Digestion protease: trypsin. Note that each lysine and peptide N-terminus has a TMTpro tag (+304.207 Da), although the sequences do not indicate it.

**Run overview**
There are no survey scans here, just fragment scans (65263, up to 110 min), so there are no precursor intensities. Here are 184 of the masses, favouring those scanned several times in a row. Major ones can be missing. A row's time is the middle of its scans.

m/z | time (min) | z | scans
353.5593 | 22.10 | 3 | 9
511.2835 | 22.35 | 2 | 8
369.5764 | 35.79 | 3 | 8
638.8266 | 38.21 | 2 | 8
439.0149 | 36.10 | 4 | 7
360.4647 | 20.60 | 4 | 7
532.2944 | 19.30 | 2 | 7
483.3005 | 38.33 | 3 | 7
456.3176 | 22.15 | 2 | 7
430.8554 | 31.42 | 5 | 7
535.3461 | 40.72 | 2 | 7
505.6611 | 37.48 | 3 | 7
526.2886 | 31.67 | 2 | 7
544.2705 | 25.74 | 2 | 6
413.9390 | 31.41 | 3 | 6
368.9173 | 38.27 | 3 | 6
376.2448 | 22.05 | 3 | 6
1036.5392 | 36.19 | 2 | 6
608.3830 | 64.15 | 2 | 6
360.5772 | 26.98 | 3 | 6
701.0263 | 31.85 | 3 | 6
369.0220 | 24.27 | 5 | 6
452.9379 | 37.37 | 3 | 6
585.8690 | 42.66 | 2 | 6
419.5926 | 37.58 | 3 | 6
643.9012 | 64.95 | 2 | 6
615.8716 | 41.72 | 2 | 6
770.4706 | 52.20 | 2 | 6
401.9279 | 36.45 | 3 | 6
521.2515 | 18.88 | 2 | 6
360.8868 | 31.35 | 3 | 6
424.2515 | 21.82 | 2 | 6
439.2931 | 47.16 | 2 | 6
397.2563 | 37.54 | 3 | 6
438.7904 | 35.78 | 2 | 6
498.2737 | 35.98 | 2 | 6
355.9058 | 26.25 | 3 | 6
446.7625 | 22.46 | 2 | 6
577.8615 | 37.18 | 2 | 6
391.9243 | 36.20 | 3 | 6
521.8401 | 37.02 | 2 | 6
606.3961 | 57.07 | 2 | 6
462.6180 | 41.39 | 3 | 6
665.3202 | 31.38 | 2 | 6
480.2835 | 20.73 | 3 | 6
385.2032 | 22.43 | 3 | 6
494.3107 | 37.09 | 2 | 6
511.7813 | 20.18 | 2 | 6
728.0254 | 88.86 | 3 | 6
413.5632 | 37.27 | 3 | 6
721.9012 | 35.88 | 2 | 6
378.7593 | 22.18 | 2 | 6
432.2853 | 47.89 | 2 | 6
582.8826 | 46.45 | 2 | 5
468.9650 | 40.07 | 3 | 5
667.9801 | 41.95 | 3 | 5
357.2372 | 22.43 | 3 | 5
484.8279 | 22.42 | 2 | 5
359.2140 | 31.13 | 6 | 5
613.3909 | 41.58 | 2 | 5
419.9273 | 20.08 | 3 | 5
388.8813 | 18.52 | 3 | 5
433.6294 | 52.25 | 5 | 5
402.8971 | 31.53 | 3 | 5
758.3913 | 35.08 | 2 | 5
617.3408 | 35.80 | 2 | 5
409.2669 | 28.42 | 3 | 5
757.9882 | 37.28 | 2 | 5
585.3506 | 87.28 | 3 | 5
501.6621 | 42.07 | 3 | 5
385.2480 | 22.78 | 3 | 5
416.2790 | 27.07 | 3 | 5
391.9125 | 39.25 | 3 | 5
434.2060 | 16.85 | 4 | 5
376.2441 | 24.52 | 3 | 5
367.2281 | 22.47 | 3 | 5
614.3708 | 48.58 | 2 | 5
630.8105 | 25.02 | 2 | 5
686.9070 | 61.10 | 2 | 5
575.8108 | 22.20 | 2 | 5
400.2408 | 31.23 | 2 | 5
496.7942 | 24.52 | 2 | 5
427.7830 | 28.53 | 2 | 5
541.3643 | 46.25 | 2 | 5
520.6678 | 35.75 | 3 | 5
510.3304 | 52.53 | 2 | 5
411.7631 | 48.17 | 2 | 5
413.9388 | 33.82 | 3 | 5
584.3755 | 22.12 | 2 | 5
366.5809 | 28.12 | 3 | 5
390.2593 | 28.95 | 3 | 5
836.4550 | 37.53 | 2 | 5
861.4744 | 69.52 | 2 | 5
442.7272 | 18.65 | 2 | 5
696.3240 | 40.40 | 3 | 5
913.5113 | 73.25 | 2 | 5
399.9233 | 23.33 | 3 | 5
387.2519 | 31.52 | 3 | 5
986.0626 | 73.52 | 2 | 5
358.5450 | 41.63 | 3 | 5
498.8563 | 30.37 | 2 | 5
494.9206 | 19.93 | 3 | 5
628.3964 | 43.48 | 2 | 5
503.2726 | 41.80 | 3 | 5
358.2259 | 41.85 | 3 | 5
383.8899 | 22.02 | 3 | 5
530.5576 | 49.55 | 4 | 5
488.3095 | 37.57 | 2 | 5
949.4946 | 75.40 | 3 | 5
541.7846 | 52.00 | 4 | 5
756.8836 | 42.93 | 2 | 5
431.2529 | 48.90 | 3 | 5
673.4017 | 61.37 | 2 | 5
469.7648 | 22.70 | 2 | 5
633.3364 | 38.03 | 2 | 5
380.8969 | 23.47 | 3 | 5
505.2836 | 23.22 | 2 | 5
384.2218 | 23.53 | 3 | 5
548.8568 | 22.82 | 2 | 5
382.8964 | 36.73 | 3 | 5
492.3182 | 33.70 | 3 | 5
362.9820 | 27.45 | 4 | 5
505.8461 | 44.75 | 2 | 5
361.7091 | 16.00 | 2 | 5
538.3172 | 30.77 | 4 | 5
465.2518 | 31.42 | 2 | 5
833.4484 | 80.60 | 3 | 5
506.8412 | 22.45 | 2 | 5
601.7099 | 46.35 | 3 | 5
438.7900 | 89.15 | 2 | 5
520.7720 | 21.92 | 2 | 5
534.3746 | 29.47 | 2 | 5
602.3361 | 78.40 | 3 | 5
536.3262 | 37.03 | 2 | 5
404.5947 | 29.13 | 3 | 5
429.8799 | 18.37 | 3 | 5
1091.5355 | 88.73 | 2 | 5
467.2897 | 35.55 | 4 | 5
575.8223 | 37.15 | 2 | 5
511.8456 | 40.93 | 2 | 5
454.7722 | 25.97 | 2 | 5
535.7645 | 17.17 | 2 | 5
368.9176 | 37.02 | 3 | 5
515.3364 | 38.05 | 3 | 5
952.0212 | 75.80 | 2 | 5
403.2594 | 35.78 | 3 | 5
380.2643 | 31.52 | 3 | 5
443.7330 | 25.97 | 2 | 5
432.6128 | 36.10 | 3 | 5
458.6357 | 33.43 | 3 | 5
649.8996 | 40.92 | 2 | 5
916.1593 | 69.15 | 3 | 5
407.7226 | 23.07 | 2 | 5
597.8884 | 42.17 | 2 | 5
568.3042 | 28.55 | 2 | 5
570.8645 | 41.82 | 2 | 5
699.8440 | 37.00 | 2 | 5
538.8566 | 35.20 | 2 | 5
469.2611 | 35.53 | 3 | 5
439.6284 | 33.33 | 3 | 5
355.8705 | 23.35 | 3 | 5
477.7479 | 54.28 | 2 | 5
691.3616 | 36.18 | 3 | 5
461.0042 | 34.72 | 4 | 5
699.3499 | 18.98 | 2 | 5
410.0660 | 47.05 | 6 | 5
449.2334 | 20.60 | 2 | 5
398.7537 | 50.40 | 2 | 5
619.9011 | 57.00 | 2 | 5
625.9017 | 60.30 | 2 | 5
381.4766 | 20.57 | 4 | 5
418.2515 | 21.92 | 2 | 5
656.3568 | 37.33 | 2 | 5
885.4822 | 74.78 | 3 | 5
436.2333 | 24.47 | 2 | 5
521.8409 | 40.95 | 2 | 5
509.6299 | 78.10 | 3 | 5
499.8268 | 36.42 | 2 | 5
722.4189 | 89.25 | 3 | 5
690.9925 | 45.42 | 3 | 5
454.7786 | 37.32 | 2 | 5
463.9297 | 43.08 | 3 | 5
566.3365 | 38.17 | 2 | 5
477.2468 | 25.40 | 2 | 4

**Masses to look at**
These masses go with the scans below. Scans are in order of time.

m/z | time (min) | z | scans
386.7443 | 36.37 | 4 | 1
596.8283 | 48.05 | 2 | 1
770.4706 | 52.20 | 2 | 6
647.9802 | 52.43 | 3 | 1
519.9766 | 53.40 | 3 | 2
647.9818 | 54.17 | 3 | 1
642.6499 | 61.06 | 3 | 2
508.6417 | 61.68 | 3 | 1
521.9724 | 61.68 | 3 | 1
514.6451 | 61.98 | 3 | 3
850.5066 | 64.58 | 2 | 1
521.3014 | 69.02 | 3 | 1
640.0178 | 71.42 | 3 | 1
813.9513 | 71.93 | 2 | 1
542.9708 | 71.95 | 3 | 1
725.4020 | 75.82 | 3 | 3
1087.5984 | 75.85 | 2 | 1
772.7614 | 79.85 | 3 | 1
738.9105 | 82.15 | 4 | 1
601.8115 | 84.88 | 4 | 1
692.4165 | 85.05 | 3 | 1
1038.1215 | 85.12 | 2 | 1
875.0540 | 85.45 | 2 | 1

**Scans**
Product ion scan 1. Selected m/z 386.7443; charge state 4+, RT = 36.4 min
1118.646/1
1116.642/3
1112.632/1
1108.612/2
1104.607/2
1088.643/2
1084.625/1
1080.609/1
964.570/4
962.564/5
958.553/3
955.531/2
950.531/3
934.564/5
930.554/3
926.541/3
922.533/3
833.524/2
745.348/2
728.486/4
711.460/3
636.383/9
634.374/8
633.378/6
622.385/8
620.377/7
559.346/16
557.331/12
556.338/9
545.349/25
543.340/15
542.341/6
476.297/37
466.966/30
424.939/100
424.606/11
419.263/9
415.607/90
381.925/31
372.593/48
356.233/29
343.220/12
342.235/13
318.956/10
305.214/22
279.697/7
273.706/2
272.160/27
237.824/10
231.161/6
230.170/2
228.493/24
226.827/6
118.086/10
Ion assignments:
b5^3+ 424.939
b7^3+ 476.297
b4^3+ 381.925
b3^2+ 356.233
y3 272.160
intact tag 305.214
y1 118.086
b3^3+ 237.824
b1^2+ 231.161
b3 711.460
ID: RLHKEPGV
Estimated confidence: very likely, 85%

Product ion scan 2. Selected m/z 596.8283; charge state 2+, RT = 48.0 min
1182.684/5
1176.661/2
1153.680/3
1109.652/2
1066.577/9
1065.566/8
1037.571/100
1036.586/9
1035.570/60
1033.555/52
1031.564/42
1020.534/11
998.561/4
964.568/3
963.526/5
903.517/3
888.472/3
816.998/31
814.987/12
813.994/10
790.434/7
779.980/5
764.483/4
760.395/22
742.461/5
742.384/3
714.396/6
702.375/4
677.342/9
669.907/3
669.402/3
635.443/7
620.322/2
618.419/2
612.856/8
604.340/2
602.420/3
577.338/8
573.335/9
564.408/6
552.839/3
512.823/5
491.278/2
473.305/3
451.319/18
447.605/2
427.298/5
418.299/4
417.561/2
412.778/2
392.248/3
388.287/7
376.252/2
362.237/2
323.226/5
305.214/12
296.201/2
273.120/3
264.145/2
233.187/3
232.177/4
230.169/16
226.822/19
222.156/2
Ion assignments:
intact tag 305.214
y5 573.335
b4 677.342
b5 790.434
y6 702.375
y2-NH3 273.120
b6 903.517
b3 620.322
b1 362.237
b2 491.278
ID: GEEGLLDR
Estimated confidence: very likely, 90%

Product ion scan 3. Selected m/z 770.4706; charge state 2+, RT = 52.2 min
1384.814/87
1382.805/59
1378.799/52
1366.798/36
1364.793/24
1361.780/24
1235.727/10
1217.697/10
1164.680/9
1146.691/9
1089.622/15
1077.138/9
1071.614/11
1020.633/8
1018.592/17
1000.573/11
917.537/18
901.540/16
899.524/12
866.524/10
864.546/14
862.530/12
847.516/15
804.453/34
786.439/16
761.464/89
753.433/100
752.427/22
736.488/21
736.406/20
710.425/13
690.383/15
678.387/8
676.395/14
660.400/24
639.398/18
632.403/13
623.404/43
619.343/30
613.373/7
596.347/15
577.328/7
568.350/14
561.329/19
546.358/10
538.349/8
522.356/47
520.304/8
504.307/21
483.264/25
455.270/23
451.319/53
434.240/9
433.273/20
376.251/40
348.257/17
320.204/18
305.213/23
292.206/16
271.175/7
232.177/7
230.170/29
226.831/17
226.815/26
Ion assignments:
precursor-H2O^2+ 761.464
y1 451.319
intact tag 305.213
b1 433.273
y3 639.398
b5 901.540
b7 1089.622
b7-H2O 1071.614
b2 546.358
y5 866.524
y2 538.349
ID: QIQNITSK
Estimated confidence: near certain, 98%

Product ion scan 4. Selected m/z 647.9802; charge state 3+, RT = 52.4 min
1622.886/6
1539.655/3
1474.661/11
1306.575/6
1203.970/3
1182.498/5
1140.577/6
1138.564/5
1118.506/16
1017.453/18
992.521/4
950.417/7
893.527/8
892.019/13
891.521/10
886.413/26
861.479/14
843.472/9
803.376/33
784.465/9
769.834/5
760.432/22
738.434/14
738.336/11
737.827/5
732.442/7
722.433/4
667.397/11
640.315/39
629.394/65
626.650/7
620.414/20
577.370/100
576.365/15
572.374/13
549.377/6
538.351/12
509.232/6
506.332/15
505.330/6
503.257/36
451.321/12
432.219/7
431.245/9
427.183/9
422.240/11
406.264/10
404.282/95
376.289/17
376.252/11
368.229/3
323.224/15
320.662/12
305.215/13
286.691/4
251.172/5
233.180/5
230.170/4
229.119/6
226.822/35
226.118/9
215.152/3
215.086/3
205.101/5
Ion assignments:
b1 404.282
b4 629.394
y5 640.315
y4 503.257
y6 803.376
y7-CH4SO 886.413
b5 760.432
y8-CH4SO 1017.453
a1 376.289
y9-CH4SO 1118.506
b6 861.479
b3 572.374
intact tag 305.215
y5^2+ 320.662
y13-CH4SO 1474.661
b6-H2O 843.472
internal-PAG 226.118
a5 732.442
y7 950.417
y3 432.219
precursor-CH4SO^3+ 626.650
y13-CH4SO^2+ 737.827
y13^2+ 769.834
y9 1182.498
b7 992.521
ID: VPAGMTMM(ox)YHAQER
Estimated confidence: near certain, 99%

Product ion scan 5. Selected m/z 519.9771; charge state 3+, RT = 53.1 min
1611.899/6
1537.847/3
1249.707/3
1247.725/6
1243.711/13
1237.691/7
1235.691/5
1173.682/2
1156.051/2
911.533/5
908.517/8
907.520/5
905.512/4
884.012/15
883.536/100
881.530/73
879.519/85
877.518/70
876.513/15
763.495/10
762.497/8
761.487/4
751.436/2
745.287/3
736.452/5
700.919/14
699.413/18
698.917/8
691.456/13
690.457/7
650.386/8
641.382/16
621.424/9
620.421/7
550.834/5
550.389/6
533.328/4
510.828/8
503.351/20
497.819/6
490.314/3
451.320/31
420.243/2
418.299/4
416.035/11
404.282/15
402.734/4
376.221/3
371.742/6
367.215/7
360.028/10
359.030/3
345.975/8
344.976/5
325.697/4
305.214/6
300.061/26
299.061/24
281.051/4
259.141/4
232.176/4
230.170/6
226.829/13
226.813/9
Ion assignments:
y1 451.320
b2 503.351
b1 404.282
y3 621.424
b3 650.386
intact tag 305.214
y2 550.389
y4 736.452
b4 751.436
ID: VVM(ox)TADAVK
Estimated confidence: very likely, 90%

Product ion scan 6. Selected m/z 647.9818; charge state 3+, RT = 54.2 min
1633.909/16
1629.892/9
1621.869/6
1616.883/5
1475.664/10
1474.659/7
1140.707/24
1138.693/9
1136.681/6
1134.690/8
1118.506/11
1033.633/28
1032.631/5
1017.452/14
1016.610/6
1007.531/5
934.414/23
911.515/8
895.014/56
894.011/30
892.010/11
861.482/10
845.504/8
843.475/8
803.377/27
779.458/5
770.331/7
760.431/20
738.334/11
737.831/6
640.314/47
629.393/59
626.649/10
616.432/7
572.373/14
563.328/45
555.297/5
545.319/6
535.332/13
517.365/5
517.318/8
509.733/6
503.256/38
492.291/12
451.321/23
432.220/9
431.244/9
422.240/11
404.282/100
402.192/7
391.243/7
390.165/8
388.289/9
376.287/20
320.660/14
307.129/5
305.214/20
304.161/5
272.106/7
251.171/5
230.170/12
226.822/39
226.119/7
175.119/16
Same precursor as scan 4, but 2 min later. A modification may sit on another residue here, which would move the fragments between the two sites. Recurring here: scan 4's b4, b5, b6, y3, y4, y5, y5^2+ and y6.
Ion assignments:
b1 404.282
b4 629.393
y5 640.314
y4 503.256
y6 803.377
y7 934.414
b5 760.431
intact tag 305.214
a1 376.287
y1 175.119
y5^2+ 320.660
b3 572.373
y8-CH4SO 1017.452
y9-CH4SO 1118.506
y13-CH4SO isotope 1475.664
precursor-CH4SO^3+ 626.649
b6 861.482
y3 432.220
b6-H2O 843.475
y13-CH4SO 1474.659
y6^2+ 402.192
internal-PAG 226.119
y2 304.161
ID: VPAGMTM(ox)MYHAQER
Estimated confidence: very likely, 95%

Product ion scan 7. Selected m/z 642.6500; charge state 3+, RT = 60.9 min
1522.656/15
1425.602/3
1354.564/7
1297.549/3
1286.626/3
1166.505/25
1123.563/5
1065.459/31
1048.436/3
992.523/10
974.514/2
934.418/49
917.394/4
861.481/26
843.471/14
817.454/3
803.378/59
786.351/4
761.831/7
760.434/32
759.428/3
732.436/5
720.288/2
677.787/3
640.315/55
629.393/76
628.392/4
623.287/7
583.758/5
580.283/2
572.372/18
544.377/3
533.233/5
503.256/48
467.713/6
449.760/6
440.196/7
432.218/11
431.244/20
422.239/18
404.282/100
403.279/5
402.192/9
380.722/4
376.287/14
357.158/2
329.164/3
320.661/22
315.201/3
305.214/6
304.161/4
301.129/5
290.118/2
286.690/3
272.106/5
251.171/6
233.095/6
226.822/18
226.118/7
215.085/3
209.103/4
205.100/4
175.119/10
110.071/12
Against scan 4, this peptide measures about 15.99 Da lighter. Recurring here: that scan's b5, b6, b7, y3, y4, y5, y5^2+ and y6. Moved by the same mass, divided by the ion's charge: that scan's y7 to 934.418, y9 to 1166.505, y13^2+ to 761.831.
Ion assignments:
b1 404.282
b4 629.393
y6 803.378
y5 640.315
y7 934.418
y4 503.256
b5 760.434
y8 1065.459
b6 861.481
y9 1166.505
y5^2+ 320.661
b3 572.372
y13 1522.656
b6-H2O 843.471
a1 376.287
imm. H 110.071
y3 432.218
b7 992.523
y1 175.119
y6^2+ 402.192
y11 1354.564
y5-NH3 623.287
internal-PAG 226.118
y13^2+ 761.831
internal-MT 233.095
y7^2+ 467.713
intact tag 305.214
internal-YH 301.129
y9^2+ 583.758
b8 1123.563
y8^2+ 533.233
internal-GMT-H2O 272.106
a5 732.436
y2 304.161
internal-HA 209.103
internal-MT-CO 205.100
y6-NH3 786.351
y7-NH3 917.394
a3 544.377
y11^2+ 677.787
internal-MT-H2O 215.085
y10 1297.549
y12 1425.602
y8-NH3 1048.436
b9 1286.626
internal-GMT 290.118
internal-PAGM 357.158
b7-H2O 974.514
ID: VPAGMTMMYHAQER
Estimated confidence: near certain, 99%

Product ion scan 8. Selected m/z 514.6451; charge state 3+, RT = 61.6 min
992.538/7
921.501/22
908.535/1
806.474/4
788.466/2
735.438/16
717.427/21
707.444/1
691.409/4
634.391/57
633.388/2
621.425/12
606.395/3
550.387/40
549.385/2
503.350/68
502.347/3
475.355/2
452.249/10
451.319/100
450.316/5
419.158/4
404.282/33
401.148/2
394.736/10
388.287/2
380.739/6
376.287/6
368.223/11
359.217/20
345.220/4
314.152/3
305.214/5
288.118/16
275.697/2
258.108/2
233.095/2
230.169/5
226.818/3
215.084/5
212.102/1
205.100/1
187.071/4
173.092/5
Relative to scan 5, the neutral mass is about 16.00 Da lighter. Shared peaks include that scan's b1, b2, y1, y2 and y3. Shifted by that mass: scan 5's b3 to 634.391, b4 to 735.438.
Ion assignments:
y1 451.319
b2 503.350
b3 634.391
y2 550.387
b1 404.282
b6 921.501
b4-H2O 717.427
b4 735.438
internal-TAD 288.118
y3 621.425
b7 992.538
a1 376.287
internal-MT-H2O 215.084
intact tag 305.214
internal-TA 173.092
internal-AD 187.071
internal-MTAD 419.158
b5 806.474
a3 606.395
a2 475.355
y2^2+ 275.697
internal-MT 233.095
internal-ADA 258.108
b5-H2O 788.466
a4 707.444
y6 908.535
internal-MT-CO 205.100
ID: VVMTADAVK
Estimated confidence: near certain, 99%

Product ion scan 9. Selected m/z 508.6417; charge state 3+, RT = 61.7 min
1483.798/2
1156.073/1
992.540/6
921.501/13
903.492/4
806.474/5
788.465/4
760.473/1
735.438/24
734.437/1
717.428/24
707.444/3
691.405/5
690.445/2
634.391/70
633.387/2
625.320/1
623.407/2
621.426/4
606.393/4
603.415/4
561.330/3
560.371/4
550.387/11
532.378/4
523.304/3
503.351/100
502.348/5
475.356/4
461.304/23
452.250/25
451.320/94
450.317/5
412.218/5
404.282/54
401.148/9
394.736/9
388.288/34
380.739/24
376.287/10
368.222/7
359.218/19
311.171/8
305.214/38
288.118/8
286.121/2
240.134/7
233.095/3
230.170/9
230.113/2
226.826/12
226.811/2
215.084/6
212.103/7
Ion assignments: no ion series assigned
ID: unidentified

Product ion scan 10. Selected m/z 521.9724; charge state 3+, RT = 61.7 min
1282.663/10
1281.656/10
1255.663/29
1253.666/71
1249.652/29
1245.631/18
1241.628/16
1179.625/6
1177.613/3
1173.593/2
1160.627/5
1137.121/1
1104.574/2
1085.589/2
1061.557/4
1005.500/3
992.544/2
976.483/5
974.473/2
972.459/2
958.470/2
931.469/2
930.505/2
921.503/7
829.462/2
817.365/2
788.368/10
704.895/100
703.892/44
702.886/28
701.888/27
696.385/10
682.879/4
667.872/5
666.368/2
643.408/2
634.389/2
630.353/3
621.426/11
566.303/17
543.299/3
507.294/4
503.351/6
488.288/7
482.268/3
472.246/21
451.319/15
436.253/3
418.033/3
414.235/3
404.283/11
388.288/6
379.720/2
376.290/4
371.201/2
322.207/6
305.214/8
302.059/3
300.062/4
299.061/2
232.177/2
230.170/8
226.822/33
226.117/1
Ion assignments: no ion series assigned
ID: unidentified

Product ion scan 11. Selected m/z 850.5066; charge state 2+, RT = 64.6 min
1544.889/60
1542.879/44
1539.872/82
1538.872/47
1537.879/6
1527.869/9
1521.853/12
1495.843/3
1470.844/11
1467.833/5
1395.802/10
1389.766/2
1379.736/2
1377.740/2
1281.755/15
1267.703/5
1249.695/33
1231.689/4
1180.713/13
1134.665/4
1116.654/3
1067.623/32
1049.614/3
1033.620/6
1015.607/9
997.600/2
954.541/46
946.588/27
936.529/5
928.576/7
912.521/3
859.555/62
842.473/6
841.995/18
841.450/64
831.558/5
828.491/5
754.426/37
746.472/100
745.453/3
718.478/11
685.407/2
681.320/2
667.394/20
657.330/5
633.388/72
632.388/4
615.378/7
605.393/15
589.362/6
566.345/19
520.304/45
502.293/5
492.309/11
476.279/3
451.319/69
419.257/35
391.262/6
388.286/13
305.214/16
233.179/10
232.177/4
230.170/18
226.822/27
Ion assignments:
b4 746.472
b3 633.388
y1 451.319
y5 841.450
b5 859.555
y6 954.541
b2 520.304
y4 754.426
b1 419.257
b9 1249.695
y7 1067.623
b6 946.588
y3 667.394
y2 566.345
precursor-NH3^2+ 841.995
intact tag 305.214
a3 605.393
y9 1281.755
y8 1180.713
a2 492.309
a4 718.478
b7-H2O 1015.607
b3-H2O 615.378
b6-H2O 928.576
a1 391.262
b7 1033.620
a5 831.558
y6-H2O 936.529
b2-H2O 502.293
b9-H2O 1231.689
b8 1134.665
y7-H2O 1049.614
b8-H2O 1116.654
ID: NTLLLSSTDK
Estimated confidence: near certain, 99%

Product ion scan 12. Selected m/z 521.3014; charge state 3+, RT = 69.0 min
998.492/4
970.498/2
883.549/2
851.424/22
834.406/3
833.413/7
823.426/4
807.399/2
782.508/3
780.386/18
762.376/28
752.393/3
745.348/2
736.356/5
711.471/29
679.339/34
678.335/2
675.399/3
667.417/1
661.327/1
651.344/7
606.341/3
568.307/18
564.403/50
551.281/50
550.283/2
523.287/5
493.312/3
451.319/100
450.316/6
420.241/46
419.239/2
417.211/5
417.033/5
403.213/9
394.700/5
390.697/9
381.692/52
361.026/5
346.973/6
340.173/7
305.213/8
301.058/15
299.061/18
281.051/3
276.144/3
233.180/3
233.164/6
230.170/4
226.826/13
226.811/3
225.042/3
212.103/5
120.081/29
Ion assignments:
y1 451.319
b2 551.281
y2 564.403
b1 420.241
b3 679.339
y3 711.471
imm. F 120.081
b4-H2O 762.376
b5 851.424
b4 780.386
intact tag 305.213
b5-H2O 833.413
a3 651.344
a2 523.287
a5 823.426
b6 998.492
y4 782.508
a4 752.393
a6 970.498
y5 883.549
b3-H2O 661.327
ID: DMQTAFLK
Estimated confidence: near certain, 99%

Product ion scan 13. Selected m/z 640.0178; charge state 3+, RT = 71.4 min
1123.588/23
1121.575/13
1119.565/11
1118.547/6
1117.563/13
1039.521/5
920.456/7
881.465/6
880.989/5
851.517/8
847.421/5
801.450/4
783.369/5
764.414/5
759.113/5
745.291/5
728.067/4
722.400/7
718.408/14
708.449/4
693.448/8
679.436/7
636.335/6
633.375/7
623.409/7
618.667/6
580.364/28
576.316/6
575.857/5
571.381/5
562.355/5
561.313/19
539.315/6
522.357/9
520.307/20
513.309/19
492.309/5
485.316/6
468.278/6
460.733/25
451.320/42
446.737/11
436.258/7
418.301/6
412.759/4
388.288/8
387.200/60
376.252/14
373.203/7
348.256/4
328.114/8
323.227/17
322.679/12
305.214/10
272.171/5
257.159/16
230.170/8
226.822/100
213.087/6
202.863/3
Ion assignments:
b4^2+ 387.200
y1 451.320
y2 580.364
b5^2+ 460.733
b2 513.309
b2^2+ 257.159
b1 376.252
b3^2+ 322.679
intact tag 305.214
y3 693.448
y5 851.517
b5 920.456
a2 485.316
y2-H2O 562.355
a1 348.256
ID: AHMEFFGTIEK
Estimated confidence: near certain, 99%

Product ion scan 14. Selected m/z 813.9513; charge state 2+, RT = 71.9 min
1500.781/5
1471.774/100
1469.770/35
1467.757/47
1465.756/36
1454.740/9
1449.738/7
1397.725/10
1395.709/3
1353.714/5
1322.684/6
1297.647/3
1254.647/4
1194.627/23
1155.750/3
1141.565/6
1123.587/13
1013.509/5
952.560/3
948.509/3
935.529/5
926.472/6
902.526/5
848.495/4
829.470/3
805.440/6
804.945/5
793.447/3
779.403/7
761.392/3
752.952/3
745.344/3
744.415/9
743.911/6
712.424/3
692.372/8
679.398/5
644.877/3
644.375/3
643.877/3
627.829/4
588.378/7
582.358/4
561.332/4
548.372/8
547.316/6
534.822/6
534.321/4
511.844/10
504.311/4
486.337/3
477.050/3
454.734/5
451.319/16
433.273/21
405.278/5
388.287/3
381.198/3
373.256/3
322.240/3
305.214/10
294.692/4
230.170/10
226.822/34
Ion assignments:
y11 1194.627
b1 433.273
y10 1123.587
intact tag 305.214
b4 692.372
b5 779.403
precursor-NH3^2+ 805.440
b8 1141.565
b6 926.472
b10 1353.714
y8 935.529
a1 405.278
b7 1013.509
precursor-H2O^2+ 804.945
b2 504.311
y7 848.495
b9 1254.647
b3 561.332
b5-H2O 761.392
y4 486.337
y3 373.256
ID: QAGMSFSQLVVR
Estimated confidence: near certain, 99%

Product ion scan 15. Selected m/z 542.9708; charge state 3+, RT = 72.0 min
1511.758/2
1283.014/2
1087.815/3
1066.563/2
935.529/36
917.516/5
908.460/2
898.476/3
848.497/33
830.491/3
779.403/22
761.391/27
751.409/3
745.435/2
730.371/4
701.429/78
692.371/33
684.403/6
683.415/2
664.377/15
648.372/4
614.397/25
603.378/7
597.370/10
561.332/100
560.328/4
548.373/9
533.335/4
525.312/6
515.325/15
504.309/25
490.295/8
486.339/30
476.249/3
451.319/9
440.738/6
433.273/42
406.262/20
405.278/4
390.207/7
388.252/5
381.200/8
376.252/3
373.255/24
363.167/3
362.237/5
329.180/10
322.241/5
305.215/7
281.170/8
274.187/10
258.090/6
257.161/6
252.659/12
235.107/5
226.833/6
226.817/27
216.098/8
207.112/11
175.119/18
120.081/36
The same neutral mass as scan 14, in a different charge state and at about the same time. Recurring here: that scan's b2, b3, b4, b5, y3, y4, y7 and y8.
Ion assignments:
b3 561.332
y6 701.429
b1 433.273
imm. F 120.081
y8 935.529
y7 848.497
b4 692.371
y4 486.339
b5-H2O 761.391
y5 614.397
b2 504.309
y3 373.255
b5 779.403
y1 175.119
a4 664.377
internal-SF-CO 207.112
y5-NH3 597.370
internal-SQL 329.180
y2 274.187
internal-SQ 216.098
intact tag 305.215
y6-NH3 684.403
y2-NH3 257.161
internal-SF 235.107
y8-H2O 917.516
a3 533.335
a1 405.278
internal-FSQ 363.167
a5 751.409
internal-FSQL 476.249
y7-H2O 830.491
y9 1066.563
y6-H2O 683.415
b6-H2O 908.460
ID: QAGMSFSQLVVR
Estimated confidence: near certain, 99%

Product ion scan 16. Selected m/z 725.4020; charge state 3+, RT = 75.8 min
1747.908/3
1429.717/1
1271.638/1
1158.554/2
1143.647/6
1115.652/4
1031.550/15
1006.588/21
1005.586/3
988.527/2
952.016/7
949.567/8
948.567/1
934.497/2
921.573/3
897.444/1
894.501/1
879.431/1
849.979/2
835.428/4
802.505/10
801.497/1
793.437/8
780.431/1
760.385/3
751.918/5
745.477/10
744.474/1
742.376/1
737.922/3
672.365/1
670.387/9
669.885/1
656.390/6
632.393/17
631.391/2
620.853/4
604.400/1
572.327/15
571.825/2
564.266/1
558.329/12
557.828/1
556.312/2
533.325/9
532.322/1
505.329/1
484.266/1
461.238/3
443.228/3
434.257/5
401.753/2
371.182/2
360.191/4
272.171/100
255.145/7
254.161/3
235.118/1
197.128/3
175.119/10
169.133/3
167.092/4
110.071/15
Ion assignments:
y2 272.171
b7 1006.588
b3 632.393
b8^2+ 572.327
imm. H 110.071
y9 1031.550
b4 745.477
b5 802.505
y1 175.119
b10^2+ 670.387
b2 533.325
b12-H2O^2+ 793.437
b6 949.567
b15^2+ 952.016
y2-NH3 255.145
b8 1143.647
b1 434.257
b11^2+ 751.918
b9^2+ 620.853
a8 1115.652
internal-PVY 360.191
y7 835.428
internal-PV 197.128
internal-PV-CO 169.133
internal-PVYT 461.238
a6 921.573
y2-H2O 254.161
b13-H2O^2+ 849.979
y8 934.497
a3 604.400
y6 672.365
a2 505.329
internal-HP 235.118
b14^2+ 894.501
y13 1429.717
ID: EVVIGFGHPVYTIADPR
Estimated confidence: near certain, 99%

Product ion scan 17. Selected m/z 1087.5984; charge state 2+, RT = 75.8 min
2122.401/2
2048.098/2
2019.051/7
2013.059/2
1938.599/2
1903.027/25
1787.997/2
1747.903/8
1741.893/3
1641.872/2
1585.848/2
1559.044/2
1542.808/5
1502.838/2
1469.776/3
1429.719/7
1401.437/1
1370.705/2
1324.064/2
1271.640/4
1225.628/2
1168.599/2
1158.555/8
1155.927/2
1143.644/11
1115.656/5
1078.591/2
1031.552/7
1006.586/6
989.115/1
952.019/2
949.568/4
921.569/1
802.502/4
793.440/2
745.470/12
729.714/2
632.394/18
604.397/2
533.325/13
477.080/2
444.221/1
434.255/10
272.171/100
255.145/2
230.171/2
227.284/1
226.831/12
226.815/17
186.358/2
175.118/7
Same neutral mass as scan 16, at another charge and at about the same time. The peaks in common include that scan's b6, b7, b8, b15^2+, y1, y2, y9 and y13.
Ion assignments:
y2 272.171
b15 1903.027
b3 632.394
b2 533.325
b4 745.470
b8 1143.644
b1 434.255
y13 1429.719
y1 175.118
y9 1031.552
b7 1006.586
y14 1542.808
a8 1115.656
b6 949.568
b5 802.502
a3 604.397
y2-NH3 255.145
b15^2+ 952.019
precursor-H2O^2+ 1078.591
b11 1502.838
y11 1225.628
y15 1641.872
b12-H2O 1585.848
b14 1787.997
y10 1168.599
b12-H2O^2+ 793.440
a6 921.569
ID: EVVIGFGHPVYTIADPR
Estimated confidence: near certain, 99%

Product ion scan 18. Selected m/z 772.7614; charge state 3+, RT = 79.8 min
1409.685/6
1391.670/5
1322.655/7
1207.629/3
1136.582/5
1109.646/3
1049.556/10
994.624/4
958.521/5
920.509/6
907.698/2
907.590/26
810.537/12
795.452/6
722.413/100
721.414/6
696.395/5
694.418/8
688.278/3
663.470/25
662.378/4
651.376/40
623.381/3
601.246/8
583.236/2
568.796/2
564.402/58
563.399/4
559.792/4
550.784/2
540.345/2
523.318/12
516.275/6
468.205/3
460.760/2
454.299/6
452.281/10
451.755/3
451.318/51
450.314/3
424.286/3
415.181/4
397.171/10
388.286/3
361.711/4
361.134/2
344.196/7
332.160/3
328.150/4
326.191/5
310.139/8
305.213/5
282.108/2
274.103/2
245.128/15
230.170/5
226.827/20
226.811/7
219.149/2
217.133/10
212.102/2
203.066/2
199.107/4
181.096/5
Ion assignments:
b4 722.413
y2 564.402
y1 451.318
b3 651.376
y5 907.590
y3 663.470
internal-PF 245.128
y4 810.537
b2 523.318
internal-PF-CO 217.133
b7 1049.556
b1 452.281
internal-PTESAD 601.246
internal-PTE-H2O 310.139
a4 694.418
internal-PFV 344.196
b10 1322.655
y5^2+ 454.299
b6 920.509
b11 1409.685
intact tag 305.213
b8 1136.582
b11-H2O 1391.670
internal-PT-H2O 181.096
y6 994.624
internal-PTES 415.181
internal-PT 199.107
internal-PTE 328.150
internal-SPF 332.160
y7 1109.646
a3 623.381
b9 1207.629
a1 424.286
internal-SAD 274.103
internal-SADS 361.134
internal-DS 203.066
ID: FAQAPTESADSPFVLK
Estimated confidence: near certain, 99%

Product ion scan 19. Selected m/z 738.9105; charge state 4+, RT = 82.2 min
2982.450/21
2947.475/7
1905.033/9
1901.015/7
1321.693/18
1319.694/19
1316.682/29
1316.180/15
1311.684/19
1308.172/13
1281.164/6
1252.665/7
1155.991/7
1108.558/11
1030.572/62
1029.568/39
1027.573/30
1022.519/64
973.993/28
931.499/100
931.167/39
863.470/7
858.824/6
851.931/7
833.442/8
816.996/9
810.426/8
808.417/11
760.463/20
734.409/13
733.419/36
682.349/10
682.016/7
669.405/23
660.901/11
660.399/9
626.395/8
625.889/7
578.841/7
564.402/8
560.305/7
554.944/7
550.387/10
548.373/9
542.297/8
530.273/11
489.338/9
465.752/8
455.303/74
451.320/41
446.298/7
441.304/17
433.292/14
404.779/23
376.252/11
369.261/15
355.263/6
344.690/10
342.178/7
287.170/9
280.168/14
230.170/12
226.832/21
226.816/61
Ion assignments:
b3^2+ 455.303
y17^2+ 1022.519
y16^2+ 973.993
b7^2+ 669.405
b2^2+ 404.779
b9-H2O^2+ 760.463
b1^2+ 369.261
y4^2+ 280.168
precursor-H2O^4+ 734.409
y8^2+ 530.273
b7-H2O^2+ isotope 660.901
y19^2+ 1108.558
y13^2+ 808.417
y17^3+ isotope 682.349
y5^2+ 344.690
b7-H2O^2+ 660.399
b10-H2O^2+ 816.996
y4-NH3 542.297
b6^2+ isotope 626.395
y7^2+ 465.752
b6^2+ 625.889
internal-PPF 342.178
y14^2+ 851.931
y17^3+ 682.016
b3-H2O^2+ 446.298
ID: KATPPFSLSLNEELEELRDR
Estimated confidence: near certain, 99%

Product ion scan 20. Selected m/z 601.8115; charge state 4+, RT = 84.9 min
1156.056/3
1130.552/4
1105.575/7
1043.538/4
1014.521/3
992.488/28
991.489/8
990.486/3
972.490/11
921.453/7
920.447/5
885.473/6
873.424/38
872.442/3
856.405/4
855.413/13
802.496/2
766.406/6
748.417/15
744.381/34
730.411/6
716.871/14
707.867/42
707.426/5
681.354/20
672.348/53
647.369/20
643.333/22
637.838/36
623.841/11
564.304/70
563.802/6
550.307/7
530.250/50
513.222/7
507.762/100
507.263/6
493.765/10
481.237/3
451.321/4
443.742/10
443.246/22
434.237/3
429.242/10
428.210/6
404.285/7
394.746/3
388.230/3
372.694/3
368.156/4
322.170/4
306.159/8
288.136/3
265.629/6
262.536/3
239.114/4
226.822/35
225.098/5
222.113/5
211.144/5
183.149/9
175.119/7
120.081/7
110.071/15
Ion assignments:
b6^2+ 507.762
b7^2+ 564.304
b9-H2O^2+ 672.348
y4 530.250
b10-H2O^2+ 707.867
y7 873.424
b8^2+ 637.838
y6 744.381
internal-VETL 443.246
y5 643.333
b9^2+ 681.354
b3 647.369
b4 748.417
imm. H 110.071
b10^2+ 716.871
y7-H2O 855.413
y8 972.490
y2 306.159
y1 175.119
y4-NH3 513.222
b1 404.285
imm. F 120.081
b11^2+ 766.406
b5 885.473
y4^2+ 265.629
b4-H2O 730.411
y7-H2O^2+ 428.210
internal-SH 225.098
y3^2+ 222.113
y5^2+ 322.170
y7-NH3 856.405
y9 1043.538
internal-THE 368.156
y10 1130.552
internal-TH 239.114
b5-H2O^2+ 434.237
internal-THEL 481.237
b6 1014.521
b13-H2O^2+ 872.442
y6^2+ 372.694
ID: VQDTHELFSAVETLSHMR
Estimated confidence: near certain, 99%

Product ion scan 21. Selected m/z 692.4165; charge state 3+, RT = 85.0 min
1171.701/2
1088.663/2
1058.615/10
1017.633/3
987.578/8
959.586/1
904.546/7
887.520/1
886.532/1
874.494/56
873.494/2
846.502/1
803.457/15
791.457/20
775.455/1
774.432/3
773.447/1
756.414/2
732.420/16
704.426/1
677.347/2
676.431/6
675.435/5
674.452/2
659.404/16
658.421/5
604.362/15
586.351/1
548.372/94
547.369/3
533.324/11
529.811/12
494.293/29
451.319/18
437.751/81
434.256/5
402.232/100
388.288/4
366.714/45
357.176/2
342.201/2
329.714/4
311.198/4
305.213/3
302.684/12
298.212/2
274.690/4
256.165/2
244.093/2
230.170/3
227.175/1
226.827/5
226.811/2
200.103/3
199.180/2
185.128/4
Ion assignments:
y2 548.372
b6 874.494
y4 791.457
y1 451.319
b4 732.420
y3-NH3 659.404
b5 803.457
b3 604.362
b2 533.324
b8 1058.615
b7 987.578
y5 904.546
y3 676.431
y3-H2O 658.421
b1 434.256
internal-AI 185.128
y2^2+ 274.690
intact tag 305.213
internal-AQ 200.103
y4-NH3 774.432
y6 1017.633
internal-LI-CO 199.180
internal-AAI 256.165
b9 1171.701
internal-LID 342.201
internal-IAL 298.212
internal-IDQ 357.176
y7 1088.663
internal-DQ 244.093
b3-H2O 586.351
internal-LI 227.175
y5-NH3 887.520
y5-H2O 886.532
a7 959.586
y4-H2O 773.447
a6 846.502
a4 704.426
ID: EVAQAAIALIDQPK
Estimated confidence: near certain, 99%

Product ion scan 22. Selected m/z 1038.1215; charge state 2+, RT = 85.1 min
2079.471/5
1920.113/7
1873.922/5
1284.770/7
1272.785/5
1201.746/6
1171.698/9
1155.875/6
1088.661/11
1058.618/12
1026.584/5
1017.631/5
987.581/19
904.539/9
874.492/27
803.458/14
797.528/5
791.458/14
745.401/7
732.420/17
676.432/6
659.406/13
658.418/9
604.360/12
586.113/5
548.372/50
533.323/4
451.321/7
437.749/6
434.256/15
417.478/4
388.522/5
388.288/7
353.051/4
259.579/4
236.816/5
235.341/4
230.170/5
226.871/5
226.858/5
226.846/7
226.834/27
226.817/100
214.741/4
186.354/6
The same neutral mass as scan 21, at another charge and at about the same time. Recurring here: scan 21's b9, y1, y2, y3, y4, y5, y6 and y7.
Ion assignments:
y2 548.372
b6 874.492
b7 987.581
b4 732.420
b1 434.256
b5 803.458
y4 791.458
y3-NH3 659.406
b8 1058.618
b3 604.360
y7 1088.661
y3-H2O 658.418
b9 1171.698
y5 904.539
y1 451.321
b10 1284.770
y8 1201.746
y3 676.432
y9 1272.785
y6 1017.631
b2 533.323
ID: EVAQAAIALIDQPK
Estimated confidence: near certain, 99%

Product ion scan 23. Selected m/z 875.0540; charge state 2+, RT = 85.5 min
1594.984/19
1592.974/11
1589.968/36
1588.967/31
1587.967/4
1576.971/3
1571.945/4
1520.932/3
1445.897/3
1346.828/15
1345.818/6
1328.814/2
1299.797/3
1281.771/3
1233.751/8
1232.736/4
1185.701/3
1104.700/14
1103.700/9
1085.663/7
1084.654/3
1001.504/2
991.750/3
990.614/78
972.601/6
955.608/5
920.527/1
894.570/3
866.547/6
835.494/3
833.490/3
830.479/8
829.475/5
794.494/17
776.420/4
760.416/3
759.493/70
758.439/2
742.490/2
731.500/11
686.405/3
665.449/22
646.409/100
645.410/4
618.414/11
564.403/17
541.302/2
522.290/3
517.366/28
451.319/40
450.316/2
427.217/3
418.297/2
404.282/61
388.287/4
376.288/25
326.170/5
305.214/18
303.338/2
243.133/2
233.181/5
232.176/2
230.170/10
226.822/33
Ion assignments:
b3 646.409
y6 990.614
b4 759.493
b1 404.282
y1 451.319
b2 517.366
a1 376.288
y3 665.449
intact tag 305.214
y2 564.403
y4 794.494
a4 731.500
a3 618.414
y7 1103.700
y6-H2O 972.601
y9 1345.818
precursor-NH3^2+ 866.547
b6 955.608
internal-PVE 326.170
y8 1232.736
b8 1185.701
internal-PVET 427.217
b7 1084.654
internal-LE 243.133
ID: VLEIPVETLK
Estimated confidence: near certain, 99%

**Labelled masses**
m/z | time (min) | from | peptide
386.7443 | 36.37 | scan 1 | RLHKEPGV
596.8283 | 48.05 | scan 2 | GEEGLLDR
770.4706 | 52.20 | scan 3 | QIQNITSK
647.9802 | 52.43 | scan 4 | VPAGMTMM(ox)YHAQER
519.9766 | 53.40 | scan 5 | VVM(ox)TADAVK
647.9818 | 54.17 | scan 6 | VPAGMTM(ox)MYHAQER
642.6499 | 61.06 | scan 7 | VPAGMTMMYHAQER
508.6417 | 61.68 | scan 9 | no label
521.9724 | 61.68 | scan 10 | no label
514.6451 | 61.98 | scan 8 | VVMTADAVK
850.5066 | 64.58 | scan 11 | NTLLLSSTDK
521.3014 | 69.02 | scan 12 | DMQTAFLK
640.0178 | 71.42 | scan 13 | AHMEFFGTIEK
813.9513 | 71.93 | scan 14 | QAGMSFSQLVVR
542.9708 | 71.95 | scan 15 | QAGMSFSQLVVR
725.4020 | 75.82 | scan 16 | EVVIGFGHPVYTIADPR
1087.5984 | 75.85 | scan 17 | EVVIGFGHPVYTIADPR
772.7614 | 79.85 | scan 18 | FAQAPTESADSPFVLK
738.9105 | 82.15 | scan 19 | KATPPFSLSLNEELEELRDR
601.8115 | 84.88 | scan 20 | VQDTHELFSAVETLSHMR
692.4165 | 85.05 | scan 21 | EVAQAAIALIDQPK
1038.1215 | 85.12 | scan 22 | EVAQAAIALIDQPK
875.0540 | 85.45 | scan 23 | VLEIPVETLK